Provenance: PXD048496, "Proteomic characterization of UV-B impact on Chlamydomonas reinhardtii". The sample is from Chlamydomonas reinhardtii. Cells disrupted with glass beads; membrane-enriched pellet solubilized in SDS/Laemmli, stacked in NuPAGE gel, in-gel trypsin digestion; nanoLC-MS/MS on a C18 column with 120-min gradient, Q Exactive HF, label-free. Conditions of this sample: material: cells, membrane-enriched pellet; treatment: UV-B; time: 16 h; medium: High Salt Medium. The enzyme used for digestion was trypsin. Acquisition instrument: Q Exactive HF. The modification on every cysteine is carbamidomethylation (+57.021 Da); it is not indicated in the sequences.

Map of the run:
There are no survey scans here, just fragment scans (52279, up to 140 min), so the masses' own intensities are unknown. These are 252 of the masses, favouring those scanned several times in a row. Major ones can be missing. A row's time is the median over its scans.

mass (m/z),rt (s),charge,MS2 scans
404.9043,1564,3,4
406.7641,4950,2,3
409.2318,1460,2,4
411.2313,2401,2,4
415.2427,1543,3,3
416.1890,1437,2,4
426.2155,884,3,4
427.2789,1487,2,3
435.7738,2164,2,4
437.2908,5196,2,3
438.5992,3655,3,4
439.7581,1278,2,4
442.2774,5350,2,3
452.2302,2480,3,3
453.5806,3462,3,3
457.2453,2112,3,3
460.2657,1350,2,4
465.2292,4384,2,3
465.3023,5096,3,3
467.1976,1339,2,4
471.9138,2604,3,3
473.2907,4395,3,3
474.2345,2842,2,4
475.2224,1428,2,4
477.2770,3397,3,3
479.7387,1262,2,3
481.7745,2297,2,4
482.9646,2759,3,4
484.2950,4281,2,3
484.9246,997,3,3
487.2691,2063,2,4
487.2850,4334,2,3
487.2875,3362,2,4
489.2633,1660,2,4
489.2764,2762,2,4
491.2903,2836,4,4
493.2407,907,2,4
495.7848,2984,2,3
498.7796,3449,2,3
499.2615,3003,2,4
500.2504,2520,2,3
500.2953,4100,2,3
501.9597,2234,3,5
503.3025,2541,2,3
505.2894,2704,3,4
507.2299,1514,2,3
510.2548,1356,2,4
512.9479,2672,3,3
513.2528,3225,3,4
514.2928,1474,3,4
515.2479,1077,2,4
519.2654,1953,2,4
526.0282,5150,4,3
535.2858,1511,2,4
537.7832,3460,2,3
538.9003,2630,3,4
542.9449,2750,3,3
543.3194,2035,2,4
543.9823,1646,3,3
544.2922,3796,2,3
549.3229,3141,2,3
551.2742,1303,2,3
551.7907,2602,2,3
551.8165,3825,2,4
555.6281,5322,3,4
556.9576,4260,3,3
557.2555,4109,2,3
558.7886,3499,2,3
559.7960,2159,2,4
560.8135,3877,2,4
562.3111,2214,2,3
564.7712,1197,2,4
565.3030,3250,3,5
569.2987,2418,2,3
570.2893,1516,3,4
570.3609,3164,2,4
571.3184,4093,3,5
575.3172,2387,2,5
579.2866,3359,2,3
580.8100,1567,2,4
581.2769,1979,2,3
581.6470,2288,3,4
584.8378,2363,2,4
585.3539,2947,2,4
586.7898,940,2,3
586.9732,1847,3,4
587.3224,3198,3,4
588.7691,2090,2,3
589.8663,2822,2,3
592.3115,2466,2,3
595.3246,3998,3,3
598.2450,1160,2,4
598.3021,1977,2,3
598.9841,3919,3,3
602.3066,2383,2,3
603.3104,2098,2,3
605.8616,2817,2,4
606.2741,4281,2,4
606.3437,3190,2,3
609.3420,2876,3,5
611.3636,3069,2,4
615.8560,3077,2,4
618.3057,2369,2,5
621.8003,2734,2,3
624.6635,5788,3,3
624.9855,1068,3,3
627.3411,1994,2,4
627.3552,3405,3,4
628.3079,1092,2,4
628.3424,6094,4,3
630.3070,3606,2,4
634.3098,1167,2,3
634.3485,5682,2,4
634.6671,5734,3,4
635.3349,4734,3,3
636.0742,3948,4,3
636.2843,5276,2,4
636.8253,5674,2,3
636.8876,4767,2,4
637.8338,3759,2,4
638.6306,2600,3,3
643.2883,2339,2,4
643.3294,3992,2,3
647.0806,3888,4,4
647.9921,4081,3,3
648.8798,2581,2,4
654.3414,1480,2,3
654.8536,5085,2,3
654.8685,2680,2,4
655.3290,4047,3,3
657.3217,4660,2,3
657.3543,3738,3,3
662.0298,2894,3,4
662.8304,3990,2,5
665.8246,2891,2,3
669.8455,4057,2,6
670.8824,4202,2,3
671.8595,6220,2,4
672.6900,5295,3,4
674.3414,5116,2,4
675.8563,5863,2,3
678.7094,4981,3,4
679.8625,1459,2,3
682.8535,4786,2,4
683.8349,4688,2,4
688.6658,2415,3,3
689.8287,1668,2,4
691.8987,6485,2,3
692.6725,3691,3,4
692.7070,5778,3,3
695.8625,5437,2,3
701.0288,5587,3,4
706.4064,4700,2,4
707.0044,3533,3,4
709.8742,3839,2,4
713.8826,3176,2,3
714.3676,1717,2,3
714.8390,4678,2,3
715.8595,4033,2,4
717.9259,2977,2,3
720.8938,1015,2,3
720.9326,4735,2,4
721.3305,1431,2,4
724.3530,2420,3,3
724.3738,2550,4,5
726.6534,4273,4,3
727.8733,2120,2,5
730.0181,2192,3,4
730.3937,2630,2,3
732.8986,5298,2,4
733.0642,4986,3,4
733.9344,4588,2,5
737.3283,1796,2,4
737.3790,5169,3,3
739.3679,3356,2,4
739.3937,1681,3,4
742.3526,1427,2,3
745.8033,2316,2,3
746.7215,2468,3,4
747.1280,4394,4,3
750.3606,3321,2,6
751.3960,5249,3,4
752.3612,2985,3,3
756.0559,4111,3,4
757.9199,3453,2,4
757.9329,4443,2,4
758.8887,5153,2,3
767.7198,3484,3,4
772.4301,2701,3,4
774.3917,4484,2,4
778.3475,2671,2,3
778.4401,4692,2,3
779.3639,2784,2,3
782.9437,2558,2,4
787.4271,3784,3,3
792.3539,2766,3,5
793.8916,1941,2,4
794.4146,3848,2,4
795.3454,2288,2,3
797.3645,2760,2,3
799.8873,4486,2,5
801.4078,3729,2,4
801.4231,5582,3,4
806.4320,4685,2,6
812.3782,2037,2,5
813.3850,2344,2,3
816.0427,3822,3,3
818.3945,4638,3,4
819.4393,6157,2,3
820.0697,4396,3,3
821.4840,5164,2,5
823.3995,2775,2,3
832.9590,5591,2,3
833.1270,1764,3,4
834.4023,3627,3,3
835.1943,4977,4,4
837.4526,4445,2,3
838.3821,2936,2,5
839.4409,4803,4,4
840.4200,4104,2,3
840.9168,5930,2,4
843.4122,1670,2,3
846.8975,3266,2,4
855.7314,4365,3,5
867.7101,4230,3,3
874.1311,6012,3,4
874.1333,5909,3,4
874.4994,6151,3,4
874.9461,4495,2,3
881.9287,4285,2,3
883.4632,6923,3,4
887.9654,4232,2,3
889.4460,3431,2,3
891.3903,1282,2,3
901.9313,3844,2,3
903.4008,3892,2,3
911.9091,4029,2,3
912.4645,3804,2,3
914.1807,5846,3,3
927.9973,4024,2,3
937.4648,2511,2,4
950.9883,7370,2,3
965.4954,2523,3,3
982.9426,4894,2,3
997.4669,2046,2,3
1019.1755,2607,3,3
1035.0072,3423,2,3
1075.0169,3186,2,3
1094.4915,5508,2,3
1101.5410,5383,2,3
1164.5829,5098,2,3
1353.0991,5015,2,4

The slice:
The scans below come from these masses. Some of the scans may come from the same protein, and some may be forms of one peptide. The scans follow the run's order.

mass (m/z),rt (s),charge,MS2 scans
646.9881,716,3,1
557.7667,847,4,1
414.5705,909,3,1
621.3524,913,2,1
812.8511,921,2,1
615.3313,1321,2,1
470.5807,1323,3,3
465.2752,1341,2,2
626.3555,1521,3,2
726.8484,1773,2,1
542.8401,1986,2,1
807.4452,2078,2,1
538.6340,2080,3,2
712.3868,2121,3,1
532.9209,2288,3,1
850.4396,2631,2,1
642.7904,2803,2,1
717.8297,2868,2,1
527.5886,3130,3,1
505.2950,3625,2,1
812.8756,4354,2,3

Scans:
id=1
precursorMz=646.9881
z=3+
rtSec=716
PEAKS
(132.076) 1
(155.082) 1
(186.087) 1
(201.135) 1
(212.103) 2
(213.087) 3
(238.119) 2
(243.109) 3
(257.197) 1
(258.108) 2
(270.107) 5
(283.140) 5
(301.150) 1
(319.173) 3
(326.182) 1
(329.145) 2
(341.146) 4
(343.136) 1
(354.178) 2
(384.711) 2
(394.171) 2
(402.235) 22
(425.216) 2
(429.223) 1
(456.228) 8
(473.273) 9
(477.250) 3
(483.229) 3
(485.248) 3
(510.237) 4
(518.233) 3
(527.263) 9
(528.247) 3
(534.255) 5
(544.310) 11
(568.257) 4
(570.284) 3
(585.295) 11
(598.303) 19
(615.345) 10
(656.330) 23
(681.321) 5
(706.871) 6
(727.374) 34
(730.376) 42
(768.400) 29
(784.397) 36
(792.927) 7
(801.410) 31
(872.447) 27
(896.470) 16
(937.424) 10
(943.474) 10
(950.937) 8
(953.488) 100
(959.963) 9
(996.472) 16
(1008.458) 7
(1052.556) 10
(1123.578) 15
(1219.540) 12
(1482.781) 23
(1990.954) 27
Match: KAGAGEAAAGPDAAADAAAPSAK
ID confidence: 99%
Source protein: Uncharacterized protein (CHLRE_01g012350v5, A0A2K3E5I9)
Identified fragments: 730.376 = y8; 784.397 = b10; 727.374 = b9; 801.410 = y9; 872.447 = y10; 656.330 = b8; 402.235 = y4; 996.472 = b12; 544.310 = y6; 585.295 = b7; 615.345 = y7; 943.474 = y11; 473.273 = y5; 534.255 = b13²⁺; 270.107 = internal GPD; 341.146 = internal AGPD; 213.087 = internal PD; 329.145 = internal AGEA; 258.108 = internal AGE; 186.087 = internal GAG; 155.082 = internal GP

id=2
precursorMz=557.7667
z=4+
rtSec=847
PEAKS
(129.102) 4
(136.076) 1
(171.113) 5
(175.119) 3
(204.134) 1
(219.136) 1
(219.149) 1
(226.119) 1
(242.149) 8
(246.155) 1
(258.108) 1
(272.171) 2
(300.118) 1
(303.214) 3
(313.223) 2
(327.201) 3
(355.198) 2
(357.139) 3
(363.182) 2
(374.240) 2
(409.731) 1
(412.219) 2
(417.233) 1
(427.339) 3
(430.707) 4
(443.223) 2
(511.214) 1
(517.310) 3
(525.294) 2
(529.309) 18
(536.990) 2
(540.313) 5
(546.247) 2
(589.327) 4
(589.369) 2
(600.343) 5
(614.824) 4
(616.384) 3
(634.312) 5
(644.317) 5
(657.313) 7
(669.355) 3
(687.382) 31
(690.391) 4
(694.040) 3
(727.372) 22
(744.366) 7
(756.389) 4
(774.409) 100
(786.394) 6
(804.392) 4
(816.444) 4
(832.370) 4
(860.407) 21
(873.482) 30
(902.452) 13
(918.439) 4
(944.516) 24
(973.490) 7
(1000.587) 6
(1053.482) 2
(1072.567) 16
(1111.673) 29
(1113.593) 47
Match: SM[Oxidation]CNATPQHIVLPESEDKR
ID confidence: 90%
Source protein: Phosphate acetyltransferase (CHLRE_09g396650v5, A8IZZ9)
Identified fragments: 774.409 = y13²⁺; 860.407 = y7; 1072.567 = y9; 973.490 = y8; 634.312 = y5; 430.707 = y7²⁺; 303.214 = y2; 175.119 = y1
Probable second peptide in the scan: VAAVSSAPLSGR, charge 2, m/z 557.81; its peaks: 171.113 = b2; 242.149 = b3; 529.309 = y5; 600.343 = y6; 944.516 = y10

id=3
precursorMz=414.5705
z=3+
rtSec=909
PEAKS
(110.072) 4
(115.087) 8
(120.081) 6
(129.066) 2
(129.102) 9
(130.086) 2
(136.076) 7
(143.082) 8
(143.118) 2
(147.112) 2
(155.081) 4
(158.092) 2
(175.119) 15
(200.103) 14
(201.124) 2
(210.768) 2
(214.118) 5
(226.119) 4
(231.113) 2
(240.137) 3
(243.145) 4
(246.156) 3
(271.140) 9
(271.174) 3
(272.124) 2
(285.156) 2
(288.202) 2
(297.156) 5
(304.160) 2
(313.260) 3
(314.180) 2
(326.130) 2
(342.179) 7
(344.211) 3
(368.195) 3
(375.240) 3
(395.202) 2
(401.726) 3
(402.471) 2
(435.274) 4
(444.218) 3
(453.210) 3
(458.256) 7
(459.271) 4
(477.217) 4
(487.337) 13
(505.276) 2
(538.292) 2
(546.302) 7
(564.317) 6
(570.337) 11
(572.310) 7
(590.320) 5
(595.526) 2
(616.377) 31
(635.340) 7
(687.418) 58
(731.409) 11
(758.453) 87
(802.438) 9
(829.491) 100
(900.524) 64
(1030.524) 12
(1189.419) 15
Match: AAGAAAAAAEALKR
ID confidence: 98%
Source protein: Uncharacterized protein (CHLRE_01g012350v5, A0A2K3E5I9)
Identified fragments: 829.491 = y8; 758.453 = y7; 900.524 = y9; 687.418 = y6; 616.377 = y5; 175.119 = y1; 200.103 = b3; 487.337 = y4; 271.140 = b4; 115.087 = a2; 143.082 = b2; 342.179 = b5; 214.118 = internal AAA; 243.145 = a4; 344.211 = y6²⁺; 129.066 = internal AG; 285.156 = internal AAAA; 395.202 = b6-H2O; 272.124 = internal AAE; 314.180 = a5; 158.092 = y1-NH3

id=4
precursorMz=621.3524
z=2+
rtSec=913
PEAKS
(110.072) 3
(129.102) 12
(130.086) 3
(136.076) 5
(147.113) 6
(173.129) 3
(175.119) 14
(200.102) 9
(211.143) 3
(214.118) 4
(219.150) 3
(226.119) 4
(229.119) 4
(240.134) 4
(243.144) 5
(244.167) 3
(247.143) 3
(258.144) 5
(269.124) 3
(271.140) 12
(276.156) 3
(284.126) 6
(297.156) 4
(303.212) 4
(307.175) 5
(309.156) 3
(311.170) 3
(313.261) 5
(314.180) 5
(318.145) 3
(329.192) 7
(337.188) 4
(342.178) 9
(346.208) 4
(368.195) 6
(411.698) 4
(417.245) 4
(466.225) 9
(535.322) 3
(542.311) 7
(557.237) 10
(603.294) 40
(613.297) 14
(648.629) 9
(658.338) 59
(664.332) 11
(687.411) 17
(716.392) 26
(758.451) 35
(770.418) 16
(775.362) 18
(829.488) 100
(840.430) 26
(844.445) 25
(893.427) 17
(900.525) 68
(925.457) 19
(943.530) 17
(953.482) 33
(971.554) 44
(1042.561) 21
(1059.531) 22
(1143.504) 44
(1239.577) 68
The same neutral mass as scan 3, in a different charge state and at about the same time. Shared peaks include scan 3's b3, b4, b5, y1, y6, y7, y8 and y9.
Match: AAGAAAAAAEALKR
ID confidence: 99%
Source protein: Uncharacterized protein (CHLRE_01g012350v5, A0A2K3E5I9)
Identified fragments: 829.488 = y8; 900.525 = y9; 971.554 = y10; 758.451 = y7; 687.411 = y6; 175.119 = y1; 271.140 = b4; 342.178 = b5; 200.102 = b3; 243.144 = a4; 314.180 = a5; 303.212 = y2; 214.118 = internal AAA

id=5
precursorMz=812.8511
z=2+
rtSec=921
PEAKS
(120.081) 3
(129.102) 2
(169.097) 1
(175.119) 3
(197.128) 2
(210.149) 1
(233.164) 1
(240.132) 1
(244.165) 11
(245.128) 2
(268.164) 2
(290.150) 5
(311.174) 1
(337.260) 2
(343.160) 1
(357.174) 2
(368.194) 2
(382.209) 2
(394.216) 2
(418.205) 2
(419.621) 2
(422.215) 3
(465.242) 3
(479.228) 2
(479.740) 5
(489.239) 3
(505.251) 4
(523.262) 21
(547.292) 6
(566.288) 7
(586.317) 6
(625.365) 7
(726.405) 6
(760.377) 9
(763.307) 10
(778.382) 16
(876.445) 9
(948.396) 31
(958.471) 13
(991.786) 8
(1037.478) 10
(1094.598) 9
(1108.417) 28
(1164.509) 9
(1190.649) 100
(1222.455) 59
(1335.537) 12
Match: AAFLNCGQNCAGGER
ID confidence: 99%
Source protein: Aldehyde dehydrogenase domain-containing protein (CHLRE_01g033350v5, A0A2K3E6W5)
Identified fragments: 1222.455 = y11; 948.396 = y9; 1108.417 = y10; 1335.537 = y12; 763.307 = y7; 290.150 = b3; 120.081 = imm(F); 489.239 = y5; 175.119 = y1; 418.205 = y4

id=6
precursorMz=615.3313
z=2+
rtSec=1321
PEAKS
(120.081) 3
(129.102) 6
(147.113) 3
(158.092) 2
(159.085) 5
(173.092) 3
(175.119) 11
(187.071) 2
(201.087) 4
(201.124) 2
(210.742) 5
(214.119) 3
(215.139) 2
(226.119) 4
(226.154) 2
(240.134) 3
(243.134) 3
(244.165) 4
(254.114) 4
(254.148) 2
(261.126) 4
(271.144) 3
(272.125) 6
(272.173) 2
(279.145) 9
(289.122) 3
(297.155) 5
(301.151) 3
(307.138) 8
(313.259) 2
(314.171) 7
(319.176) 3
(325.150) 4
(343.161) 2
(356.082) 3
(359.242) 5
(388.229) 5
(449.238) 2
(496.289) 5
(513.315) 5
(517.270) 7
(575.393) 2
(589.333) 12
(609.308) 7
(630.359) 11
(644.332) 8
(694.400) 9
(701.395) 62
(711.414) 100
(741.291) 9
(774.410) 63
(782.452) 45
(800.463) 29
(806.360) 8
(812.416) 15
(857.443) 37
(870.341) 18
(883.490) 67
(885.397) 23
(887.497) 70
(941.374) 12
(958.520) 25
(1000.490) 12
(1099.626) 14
Match: EAAASVALEAAAR
ID confidence: 90%
Source protein: Uncharacterized protein (CHLRE_01g012350v5, A0A2K3E5I9)
Identified fragments: 887.497 = y9; 701.395 = y7; 782.452 = y8-H2O; 800.463 = y8; 958.520 = y10; 630.359 = y6; 175.119 = y1; 517.270 = y5; 314.171 = internal ALE; 272.125 = b3; 388.229 = y4; 254.114 = b3-H2O; 325.150 = b4-H2O; 201.087 = b2; 214.119 = internal AAA; 301.151 = internal AAAS; 173.092 = a2; 343.161 = b4; 158.092 = y1-NH3

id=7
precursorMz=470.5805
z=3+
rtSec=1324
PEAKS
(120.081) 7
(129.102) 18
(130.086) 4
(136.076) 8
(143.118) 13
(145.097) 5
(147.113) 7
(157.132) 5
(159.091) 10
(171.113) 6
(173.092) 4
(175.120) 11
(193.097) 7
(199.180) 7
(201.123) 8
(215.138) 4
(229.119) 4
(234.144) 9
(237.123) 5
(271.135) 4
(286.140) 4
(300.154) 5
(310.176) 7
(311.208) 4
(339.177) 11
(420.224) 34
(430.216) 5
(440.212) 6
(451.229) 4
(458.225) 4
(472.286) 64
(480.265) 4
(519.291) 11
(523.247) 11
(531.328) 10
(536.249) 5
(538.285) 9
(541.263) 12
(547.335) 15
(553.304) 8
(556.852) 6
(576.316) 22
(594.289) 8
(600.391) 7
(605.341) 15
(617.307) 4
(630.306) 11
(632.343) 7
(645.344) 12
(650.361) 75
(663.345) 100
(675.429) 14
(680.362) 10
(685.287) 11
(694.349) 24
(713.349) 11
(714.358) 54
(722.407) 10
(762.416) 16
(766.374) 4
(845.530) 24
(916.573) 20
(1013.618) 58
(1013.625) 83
Match: TATTTTAVSGVWSK
ID confidence: 99%
Source protein: Pherophorin domain-containing protein (CHLRE_09g396100v5, A0A2K3DD77)
Identified fragments: 663.345 = y6; 420.224 = y3; 576.316 = y5; 129.102 = y1-H2O; 762.416 = y7; 645.344 = y6-H2O; 630.306 = b7-H2O; 519.291 = y4; 159.091 = imm(W); 234.144 = y2; 147.113 = y1; 145.097 = a2; 173.092 = b2; 130.086 = y1-NH3; 458.225 = b5-H2O

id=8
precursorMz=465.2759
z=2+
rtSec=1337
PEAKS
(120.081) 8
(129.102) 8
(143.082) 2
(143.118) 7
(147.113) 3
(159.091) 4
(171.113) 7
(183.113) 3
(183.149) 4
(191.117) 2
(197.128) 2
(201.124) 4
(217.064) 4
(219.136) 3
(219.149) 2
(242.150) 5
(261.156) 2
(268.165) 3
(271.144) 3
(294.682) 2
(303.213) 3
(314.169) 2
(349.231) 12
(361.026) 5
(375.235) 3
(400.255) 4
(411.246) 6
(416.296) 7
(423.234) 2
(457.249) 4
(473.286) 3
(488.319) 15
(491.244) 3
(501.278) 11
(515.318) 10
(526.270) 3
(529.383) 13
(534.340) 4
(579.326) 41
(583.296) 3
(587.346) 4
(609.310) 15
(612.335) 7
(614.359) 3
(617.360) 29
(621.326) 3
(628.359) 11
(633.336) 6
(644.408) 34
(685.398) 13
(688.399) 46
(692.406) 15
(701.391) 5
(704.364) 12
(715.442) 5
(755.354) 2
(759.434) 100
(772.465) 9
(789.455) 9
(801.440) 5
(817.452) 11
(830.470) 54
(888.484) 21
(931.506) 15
Match: VAAAELLSR
ID confidence: 99%
Source protein: Uncharacterized protein (CHLRE_01g012350v5, A0A2K3E5I9)
Identified fragments: 759.434 = y7; 830.470 = y8; 688.399 = y6; 617.360 = y5; 488.319 = y4; 171.113 = b2; 143.118 = a2; 242.150 = b3; 375.235 = y3; 314.169 = internal AEL

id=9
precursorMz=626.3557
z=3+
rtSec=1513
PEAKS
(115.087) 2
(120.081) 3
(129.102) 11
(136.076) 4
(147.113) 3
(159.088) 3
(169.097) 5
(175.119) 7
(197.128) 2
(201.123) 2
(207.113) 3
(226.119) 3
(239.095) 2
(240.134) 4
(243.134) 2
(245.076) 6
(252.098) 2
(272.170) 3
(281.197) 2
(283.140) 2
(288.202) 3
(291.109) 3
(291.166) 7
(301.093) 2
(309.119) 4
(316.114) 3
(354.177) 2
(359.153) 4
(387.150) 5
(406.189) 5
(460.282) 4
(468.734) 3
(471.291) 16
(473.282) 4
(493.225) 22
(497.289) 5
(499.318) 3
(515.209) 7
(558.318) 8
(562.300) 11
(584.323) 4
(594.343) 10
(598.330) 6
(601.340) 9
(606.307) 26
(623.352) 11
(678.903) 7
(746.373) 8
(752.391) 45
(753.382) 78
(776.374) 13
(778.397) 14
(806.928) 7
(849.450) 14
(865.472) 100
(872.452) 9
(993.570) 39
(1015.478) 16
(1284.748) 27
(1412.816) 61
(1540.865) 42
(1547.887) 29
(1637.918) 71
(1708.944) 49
Match: APAPQGAPLRLPQGPPPGR
ID confidence: 90%
Source protein: Uncharacterized protein (CHLRE_13g603850v5, A0A2K3D1B5)
Identified fragments: 1637.918 = y16; 1412.816 = y14; 1708.944 = y17; 1540.865 = y15; 1284.748 = y12; 594.343 = y11²⁺; 175.119 = y1; 169.097 = b2; 240.134 = b3; 226.119 = internal GAP; 354.177 = internal APQG; 283.140 = internal PQG

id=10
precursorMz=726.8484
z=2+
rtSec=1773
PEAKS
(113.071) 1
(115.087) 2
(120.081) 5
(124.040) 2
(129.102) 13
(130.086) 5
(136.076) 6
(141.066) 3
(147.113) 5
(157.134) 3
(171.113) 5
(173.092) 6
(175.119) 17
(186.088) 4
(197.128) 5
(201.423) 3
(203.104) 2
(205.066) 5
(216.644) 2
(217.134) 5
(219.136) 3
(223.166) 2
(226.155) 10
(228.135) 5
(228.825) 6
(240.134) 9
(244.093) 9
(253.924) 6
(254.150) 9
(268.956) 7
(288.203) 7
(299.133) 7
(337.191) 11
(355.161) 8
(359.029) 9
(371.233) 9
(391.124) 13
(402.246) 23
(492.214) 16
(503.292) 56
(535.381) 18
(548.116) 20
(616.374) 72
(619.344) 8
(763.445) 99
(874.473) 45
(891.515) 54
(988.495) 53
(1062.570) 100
Match: GEGM[Oxidation]GNQFLTNIR
ID confidence: 99%
Source protein: Obg-like ATPase 1 (CHLRE_13g562150v5, A0A2K3CYZ7)
Identified fragments: 1062.570 = y9; 763.445 = y6; 616.374 = y5; 503.292 = y4; 874.473 = y7-NH3; 402.246 = y3; 175.119 = y1; 391.124 = b4; 244.093 = b3; 288.203 = y2; 228.135 = internal NI; 120.081 = imm(F); 205.066 = internal GM[Oxidation]

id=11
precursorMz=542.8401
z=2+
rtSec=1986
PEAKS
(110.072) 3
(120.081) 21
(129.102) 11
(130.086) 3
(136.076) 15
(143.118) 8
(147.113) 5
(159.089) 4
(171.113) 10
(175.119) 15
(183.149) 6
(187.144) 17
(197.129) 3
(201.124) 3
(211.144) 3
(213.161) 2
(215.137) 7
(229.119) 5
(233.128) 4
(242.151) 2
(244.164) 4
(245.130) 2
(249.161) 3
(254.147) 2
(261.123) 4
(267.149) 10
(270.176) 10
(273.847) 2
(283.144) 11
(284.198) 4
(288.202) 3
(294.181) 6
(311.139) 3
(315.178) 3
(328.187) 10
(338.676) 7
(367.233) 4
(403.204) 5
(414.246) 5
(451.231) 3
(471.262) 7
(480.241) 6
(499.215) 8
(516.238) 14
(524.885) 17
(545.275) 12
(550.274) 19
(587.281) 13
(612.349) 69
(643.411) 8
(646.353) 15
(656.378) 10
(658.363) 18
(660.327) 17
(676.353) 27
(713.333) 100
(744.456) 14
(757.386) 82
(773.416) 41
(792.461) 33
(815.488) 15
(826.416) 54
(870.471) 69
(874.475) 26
Match: AVVATAQALLK
ID confidence: 65%
Other candidates: anything else (35%)
Source protein: Aldehyde dehydrogenase domain-containing protein (CHLRE_01g033350v5, A0A2K3E6W5), if the peptide is right
Identified fragments: 815.488 = y8; 744.456 = y7; 129.102 = y1-H2O; 270.176 = b3; 171.113 = b2; 643.411 = y6; 143.118 = a2; 147.113 = y1; 130.086 = y1-NH3

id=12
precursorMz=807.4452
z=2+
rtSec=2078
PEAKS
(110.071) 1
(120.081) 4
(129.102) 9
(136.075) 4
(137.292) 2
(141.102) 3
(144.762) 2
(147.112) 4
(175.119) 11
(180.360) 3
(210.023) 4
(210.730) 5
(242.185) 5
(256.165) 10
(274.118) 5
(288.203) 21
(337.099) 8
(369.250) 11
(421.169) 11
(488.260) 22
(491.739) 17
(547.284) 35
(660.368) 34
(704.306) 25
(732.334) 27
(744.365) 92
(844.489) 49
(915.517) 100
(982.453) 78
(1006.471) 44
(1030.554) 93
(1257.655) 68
Match: KLDNLDAAILPSSTR
ID confidence: 99%
Source protein: Phosphate acetyltransferase (CHLRE_09g396650v5, A8IZZ9)
Identified fragments: 915.517 = y9; 1030.554 = y10; 844.489 = y8; 547.284 = y5; 660.368 = y6; 369.250 = internal AAIL; 175.119 = y1; 256.165 = internal AAI; 242.185 = b2

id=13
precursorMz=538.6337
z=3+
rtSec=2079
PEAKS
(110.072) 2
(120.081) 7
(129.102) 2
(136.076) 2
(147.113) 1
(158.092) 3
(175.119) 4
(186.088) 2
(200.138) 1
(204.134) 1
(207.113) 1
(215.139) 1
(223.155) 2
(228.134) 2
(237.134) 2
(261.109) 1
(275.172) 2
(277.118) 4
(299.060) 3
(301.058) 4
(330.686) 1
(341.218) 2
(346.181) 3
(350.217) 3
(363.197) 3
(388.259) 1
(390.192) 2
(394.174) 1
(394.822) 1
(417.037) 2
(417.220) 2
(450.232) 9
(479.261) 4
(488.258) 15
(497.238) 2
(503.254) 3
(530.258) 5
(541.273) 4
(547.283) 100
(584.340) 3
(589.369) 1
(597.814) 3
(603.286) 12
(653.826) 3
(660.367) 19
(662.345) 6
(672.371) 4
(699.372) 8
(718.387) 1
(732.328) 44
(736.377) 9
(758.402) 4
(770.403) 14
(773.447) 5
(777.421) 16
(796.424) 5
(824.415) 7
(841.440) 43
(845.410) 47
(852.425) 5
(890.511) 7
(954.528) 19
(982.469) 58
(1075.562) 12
The same neutral mass as scan 12, in a different charge state and at about the same time. Recurring here: scan 12's y1, y5 and y6.
Match: KLDNLDAAILPSSTR
ID confidence: 99%
Source protein: Phosphate acetyltransferase (CHLRE_09g396650v5, A8IZZ9)
Identified fragments: 547.283 = y5; 841.440 = b8; 954.528 = b9; 660.367 = y6; 770.403 = b7; 450.232 = y4; 699.372 = b6; 824.415 = b8-NH3; 530.258 = y5-NH3; 773.447 = y7; 175.119 = y1; 158.092 = y1-NH3; 584.340 = b5; 363.197 = y3; 228.134 = internal NL; 200.138 = internal NL-CO; 330.686 = y6²⁺
Probable second peptide in the scan: NALNQFIAGK, charge 2, m/z 538.30; its peaks: 147.113 = y1; 186.088 = b2; 204.134 = y2; 275.172 = y3; 541.273 = b5; 777.421 = y7; 890.511 = y8

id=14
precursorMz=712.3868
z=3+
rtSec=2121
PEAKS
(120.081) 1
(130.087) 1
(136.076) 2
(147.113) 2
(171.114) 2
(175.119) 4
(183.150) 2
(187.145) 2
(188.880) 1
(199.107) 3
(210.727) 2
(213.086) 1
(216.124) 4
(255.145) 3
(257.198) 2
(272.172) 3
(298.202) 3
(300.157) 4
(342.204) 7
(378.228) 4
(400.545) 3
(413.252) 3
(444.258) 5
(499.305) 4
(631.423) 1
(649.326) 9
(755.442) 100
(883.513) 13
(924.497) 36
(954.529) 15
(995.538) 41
Match: VAEVAAAGGSSPLAAQPLTPATR
ID confidence: 90%
Source protein: Uncharacterized protein (CHLRE_01g012350v5, A0A2K3E5I9)
Identified fragments: 755.442 = y7; 954.529 = y9; 883.513 = y8; 444.258 = y4; 175.119 = y1; 300.157 = b3; 378.228 = y7²⁺; 199.107 = internal TP; 171.114 = b2

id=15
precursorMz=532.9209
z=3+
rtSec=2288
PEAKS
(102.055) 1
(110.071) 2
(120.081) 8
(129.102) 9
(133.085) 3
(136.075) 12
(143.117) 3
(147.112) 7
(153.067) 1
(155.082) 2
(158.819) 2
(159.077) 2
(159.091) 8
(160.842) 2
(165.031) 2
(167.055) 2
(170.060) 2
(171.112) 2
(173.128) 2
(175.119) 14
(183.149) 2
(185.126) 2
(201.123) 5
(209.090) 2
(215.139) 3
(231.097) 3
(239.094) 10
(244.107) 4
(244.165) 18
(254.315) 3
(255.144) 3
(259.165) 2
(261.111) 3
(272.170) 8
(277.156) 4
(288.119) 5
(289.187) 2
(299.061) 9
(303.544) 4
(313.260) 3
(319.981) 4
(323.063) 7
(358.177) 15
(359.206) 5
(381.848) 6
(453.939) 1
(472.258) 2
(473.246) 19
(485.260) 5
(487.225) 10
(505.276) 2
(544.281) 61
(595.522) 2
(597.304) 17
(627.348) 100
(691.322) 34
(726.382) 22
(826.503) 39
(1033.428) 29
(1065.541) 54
Match: LGWTADYVM[Oxidation]ANSPR
ID confidence: 99%
Source protein: Pherophorin domain-containing protein (CHLRE_09g396100v5, A0A2K3DD77)
Identified fragments: 544.281 = y5; 691.322 = y6; 473.246 = y4; 175.119 = y1; 136.075 = imm(Y); 159.091 = imm(W); 272.170 = y2; 288.119 = internal TAD; 359.206 = y3; 255.144 = y2-NH3; 143.117 = a2; 171.112 = b2

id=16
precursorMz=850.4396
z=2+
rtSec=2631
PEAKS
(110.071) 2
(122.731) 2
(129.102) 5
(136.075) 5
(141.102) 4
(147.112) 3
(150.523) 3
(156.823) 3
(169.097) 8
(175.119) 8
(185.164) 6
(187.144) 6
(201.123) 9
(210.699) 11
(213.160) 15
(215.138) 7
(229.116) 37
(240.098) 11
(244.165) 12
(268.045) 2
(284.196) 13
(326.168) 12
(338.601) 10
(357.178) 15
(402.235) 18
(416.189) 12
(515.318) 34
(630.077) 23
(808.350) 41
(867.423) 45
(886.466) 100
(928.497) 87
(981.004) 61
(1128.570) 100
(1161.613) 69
Match: VELTEAEANDIISAPK
ID confidence: 90%
Source protein: Aldehyde dehydrogenase domain-containing protein (CHLRE_01g033350v5, A0A2K3E6W5)
Identified fragments: 1128.570 = y11; 928.497 = y9; 229.116 = b2; 515.318 = y5; 402.235 = y4; 244.165 = y2; 201.123 = a2; 129.102 = y1-H2O; 147.112 = y1

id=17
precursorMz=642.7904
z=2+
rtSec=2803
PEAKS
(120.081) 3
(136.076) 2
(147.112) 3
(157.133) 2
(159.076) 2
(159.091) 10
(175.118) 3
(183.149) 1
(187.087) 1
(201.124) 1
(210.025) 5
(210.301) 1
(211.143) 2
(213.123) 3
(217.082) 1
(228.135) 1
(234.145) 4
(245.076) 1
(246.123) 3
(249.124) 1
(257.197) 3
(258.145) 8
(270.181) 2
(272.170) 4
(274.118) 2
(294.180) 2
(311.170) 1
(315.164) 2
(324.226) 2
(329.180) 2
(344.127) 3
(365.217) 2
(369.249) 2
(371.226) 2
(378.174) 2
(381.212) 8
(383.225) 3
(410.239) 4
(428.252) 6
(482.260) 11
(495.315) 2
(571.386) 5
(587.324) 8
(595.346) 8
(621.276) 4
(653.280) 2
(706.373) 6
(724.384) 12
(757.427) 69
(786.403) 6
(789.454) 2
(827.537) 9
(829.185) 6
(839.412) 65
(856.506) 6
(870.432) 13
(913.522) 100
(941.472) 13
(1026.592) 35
Match: GDSWDELTFSK
ID confidence: 99%
Source protein: Pherophorin domain-containing protein (CHLRE_09g396100v5, A0A2K3DD77)
Identified fragments: 839.412 = y7; 724.384 = y6; 482.260 = y4; 159.091 = imm(W); 595.346 = y5; 381.212 = y3; 706.373 = y6-H2O; 234.145 = y2; 120.081 = imm(F); 147.112 = y1
Probable second peptide in the scan: SAVLGVLGGGQLGR, charge 2, m/z 642.38; its peaks: 159.076 = b2; 175.118 = y1; 258.145 = b3; 371.226 = b4; 428.252 = b5; 587.324 = y6; 757.427 = y8; 913.522 = y10

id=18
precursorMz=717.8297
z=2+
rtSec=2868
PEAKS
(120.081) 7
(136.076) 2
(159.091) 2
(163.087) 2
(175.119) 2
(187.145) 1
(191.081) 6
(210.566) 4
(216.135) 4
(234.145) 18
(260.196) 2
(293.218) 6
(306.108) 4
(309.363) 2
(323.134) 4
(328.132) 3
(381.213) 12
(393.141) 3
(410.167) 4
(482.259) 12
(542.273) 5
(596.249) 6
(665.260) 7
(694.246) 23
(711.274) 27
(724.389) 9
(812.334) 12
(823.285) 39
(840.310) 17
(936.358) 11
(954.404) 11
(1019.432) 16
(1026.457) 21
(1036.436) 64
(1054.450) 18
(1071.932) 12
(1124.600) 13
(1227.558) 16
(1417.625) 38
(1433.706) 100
Relative to scan 17, the neutral mass is about 150.08 Da heavier. Recurring here: scan 17's y2, y3, y4 and y6.
Match: KGDSWDELTFSK with a sodium ion in place of a proton (+21.982 Da) (unlocalised)
ID confidence: 90%
Source protein: Pherophorin domain-containing protein (CHLRE_09g396100v5, A0A2K3DD77)
Identified fragments: 1036.436 = b9-H2O; 823.285 = b7-NH3; 711.274 = b6; 694.246 = b6-NH3; 1026.457 = a9; 1054.450 = b9; 234.145 = y2; 840.310 = b7; 482.259 = y4; 381.213 = y3; 936.358 = b8-NH3; 724.389 = y6; 120.081 = imm(F); 596.249 = b5; 410.167 = b4; 306.108 = b3-NH3; 323.134 = b3; 216.135 = y2-H2O; 393.141 = b4-NH3; 159.091 = imm(W)

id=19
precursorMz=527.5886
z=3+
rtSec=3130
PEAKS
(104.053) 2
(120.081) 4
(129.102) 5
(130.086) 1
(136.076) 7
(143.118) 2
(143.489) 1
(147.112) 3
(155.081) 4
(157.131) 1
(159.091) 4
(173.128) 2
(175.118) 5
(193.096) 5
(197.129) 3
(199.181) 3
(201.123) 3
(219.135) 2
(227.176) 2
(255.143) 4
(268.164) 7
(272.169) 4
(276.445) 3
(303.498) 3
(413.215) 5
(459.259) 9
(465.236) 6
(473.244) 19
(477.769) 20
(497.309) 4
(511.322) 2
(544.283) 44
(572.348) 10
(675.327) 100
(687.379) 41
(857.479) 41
Against scan 15, this peptide measures about 16.00 Da lighter. The peaks in common include scan 15's y1, y2, y4 and y5. Shifted by that mass: scan 15's y6 to 675.327.
Match: LGWTADYVMANSPR
ID confidence: 90%
Source protein: Pherophorin domain-containing protein (CHLRE_09g396100v5, A0A2K3DD77)
Identified fragments: 675.327 = y6; 544.283 = y5; 473.244 = y4; 136.076 = imm(Y); 175.118 = y1; 159.091 = imm(W); 255.143 = y2-NH3; 272.169 = y2; 143.118 = a2; 104.053 = imm(M)

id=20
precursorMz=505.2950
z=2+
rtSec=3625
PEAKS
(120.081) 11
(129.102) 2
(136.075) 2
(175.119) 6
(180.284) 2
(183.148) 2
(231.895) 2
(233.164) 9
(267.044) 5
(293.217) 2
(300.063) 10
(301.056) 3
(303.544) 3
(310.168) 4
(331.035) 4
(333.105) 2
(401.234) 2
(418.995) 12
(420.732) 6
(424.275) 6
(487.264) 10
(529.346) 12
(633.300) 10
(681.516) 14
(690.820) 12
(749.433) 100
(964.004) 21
Match: LFGYGALLR
ID confidence: 50%
Other candidates: anything else (50%)
Source protein: Uncharacterized protein (CHLRE_01g012350v5, A0A2K3E5I9), if the peptide is right
Identified fragments: 749.433 = y7; 529.346 = y5; 120.081 = imm(F); 233.164 = a2; 175.119 = y1; 136.075 = imm(Y)

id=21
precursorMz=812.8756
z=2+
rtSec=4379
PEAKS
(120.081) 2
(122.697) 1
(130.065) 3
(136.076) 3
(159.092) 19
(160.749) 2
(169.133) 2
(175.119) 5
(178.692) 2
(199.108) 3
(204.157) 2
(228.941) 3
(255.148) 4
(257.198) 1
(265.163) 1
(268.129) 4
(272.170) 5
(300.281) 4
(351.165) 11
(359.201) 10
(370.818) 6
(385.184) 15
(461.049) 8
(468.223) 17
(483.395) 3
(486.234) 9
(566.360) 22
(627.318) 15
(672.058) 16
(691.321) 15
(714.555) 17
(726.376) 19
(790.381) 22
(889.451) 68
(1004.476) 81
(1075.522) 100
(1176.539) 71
Relative to scan 15, the neutral mass is about 28.00 Da heavier. The peaks in common include scan 15's y1, y2, y3 and y6. Moved by the same mass: that scan's b2 to 199.108.
Match: [Formyl]-LGWTADYVM[Oxidation]ANSPR
ID confidence: 90%
Source protein: Pherophorin domain-containing protein (CHLRE_09g396100v5, A0A2K3DD77)
Identified fragments: 1004.476 = y9-CH4SO; 889.451 = y8-CH4SO; 790.381 = y7; 159.092 = imm(W); 468.223 = b4-H2O; 385.184 = b3; 691.321 = y6; 627.318 = y6-CH4SO; 359.201 = y3; 486.234 = b4; 272.170 = y2; 175.119 = y1; 255.148 = y2-NH3; 136.076 = imm(Y); 199.108 = b2

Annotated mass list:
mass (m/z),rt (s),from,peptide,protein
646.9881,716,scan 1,KAGAGEAAAGPDAAADAAAPSAK,Uncharacterized protein (A0A2K3E5I9)
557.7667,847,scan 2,SM[Oxidation]CNATPQHIVLPESEDKR,Phosphate acetyltransferase (A8IZZ9)
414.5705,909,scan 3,AAGAAAAAAEALKR,Uncharacterized protein (A0A2K3E5I9)
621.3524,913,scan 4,AAGAAAAAAEALKR,Uncharacterized protein (A0A2K3E5I9)
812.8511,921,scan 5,AAFLNCGQNCAGGER,Aldehyde dehydrogenase domain-containing protein (A0A2K3E6W5)
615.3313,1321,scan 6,EAAASVALEAAAR,Uncharacterized protein (A0A2K3E5I9)
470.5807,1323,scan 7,TATTTTAVSGVWSK,Pherophorin domain-containing protein (A0A2K3DD77)
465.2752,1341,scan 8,VAAAELLSR,Uncharacterized protein (A0A2K3E5I9)
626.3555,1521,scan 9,APAPQGAPLRLPQGPPPGR,Uncharacterized protein (A0A2K3D1B5)
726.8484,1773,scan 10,GEGM[Oxidation]GNQFLTNIR,Obg-like ATPase 1 (A0A2K3CYZ7)
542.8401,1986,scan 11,AVVATAQALLK (uncertain),"Aldehyde dehydrogenase domain-containing protein (A0A2K3E6W5), if the peptide is right"
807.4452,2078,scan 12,KLDNLDAAILPSSTR,Phosphate acetyltransferase (A8IZZ9)
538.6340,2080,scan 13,KLDNLDAAILPSSTR,Phosphate acetyltransferase (A8IZZ9)
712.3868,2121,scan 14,VAEVAAAGGSSPLAAQPLTPATR,Uncharacterized protein (A0A2K3E5I9)
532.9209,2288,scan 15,LGWTADYVM[Oxidation]ANSPR,Pherophorin domain-containing protein (A0A2K3DD77)
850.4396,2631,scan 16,VELTEAEANDIISAPK,Aldehyde dehydrogenase domain-containing protein (A0A2K3E6W5)
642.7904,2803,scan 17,GDSWDELTFSK,Pherophorin domain-containing protein (A0A2K3DD77)
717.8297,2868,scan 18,"KGDSWDELTFSK plus a sodium ion in place of a proton (+21.982 Da), site not determined",Pherophorin domain-containing protein (A0A2K3DD77)
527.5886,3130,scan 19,LGWTADYVMANSPR,Pherophorin domain-containing protein (A0A2K3DD77)
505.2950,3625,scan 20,LFGYGALLR (only a guess),"Uncharacterized protein (A0A2K3E5I9), if the peptide is right"
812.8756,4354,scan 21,[Formyl]-LGWTADYVM[Oxidation]ANSPR,Pherophorin domain-containing protein (A0A2K3DD77)

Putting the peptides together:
- Scans 1, 3, 4, 6, 8 and 14: 5 peptides of Uncharacterized protein (CHLRE_01g012350v5, A0A2K3E5I9). These scans cover residues 190-202, 600-622, 654-676, 1208-1216 and 1262-1275 of its 1513 residues. Scan 20 may belong here too.
- Scans 2, 12 and 13: 2 peptides of Phosphate acetyltransferase (CHLRE_09g396650v5, A8IZZ9). These scans cover residues 403-417 and 459-477 of its 792 residues.
- Scans 5 and 16: 2 peptides of Aldehyde dehydrogenase domain-containing protein (CHLRE_01g033350v5, A0A2K3E6W5). These scans cover residues 60-75 and 345-359 of its 629 residues. Scan 11 may belong here too.
- Scans 7, 15, 17, 18, 19 and 21: 4 peptides of Pherophorin domain-containing protein (CHLRE_09g396100v5, A0A2K3DD77). These scans cover residues 95-134 of its 175 residues.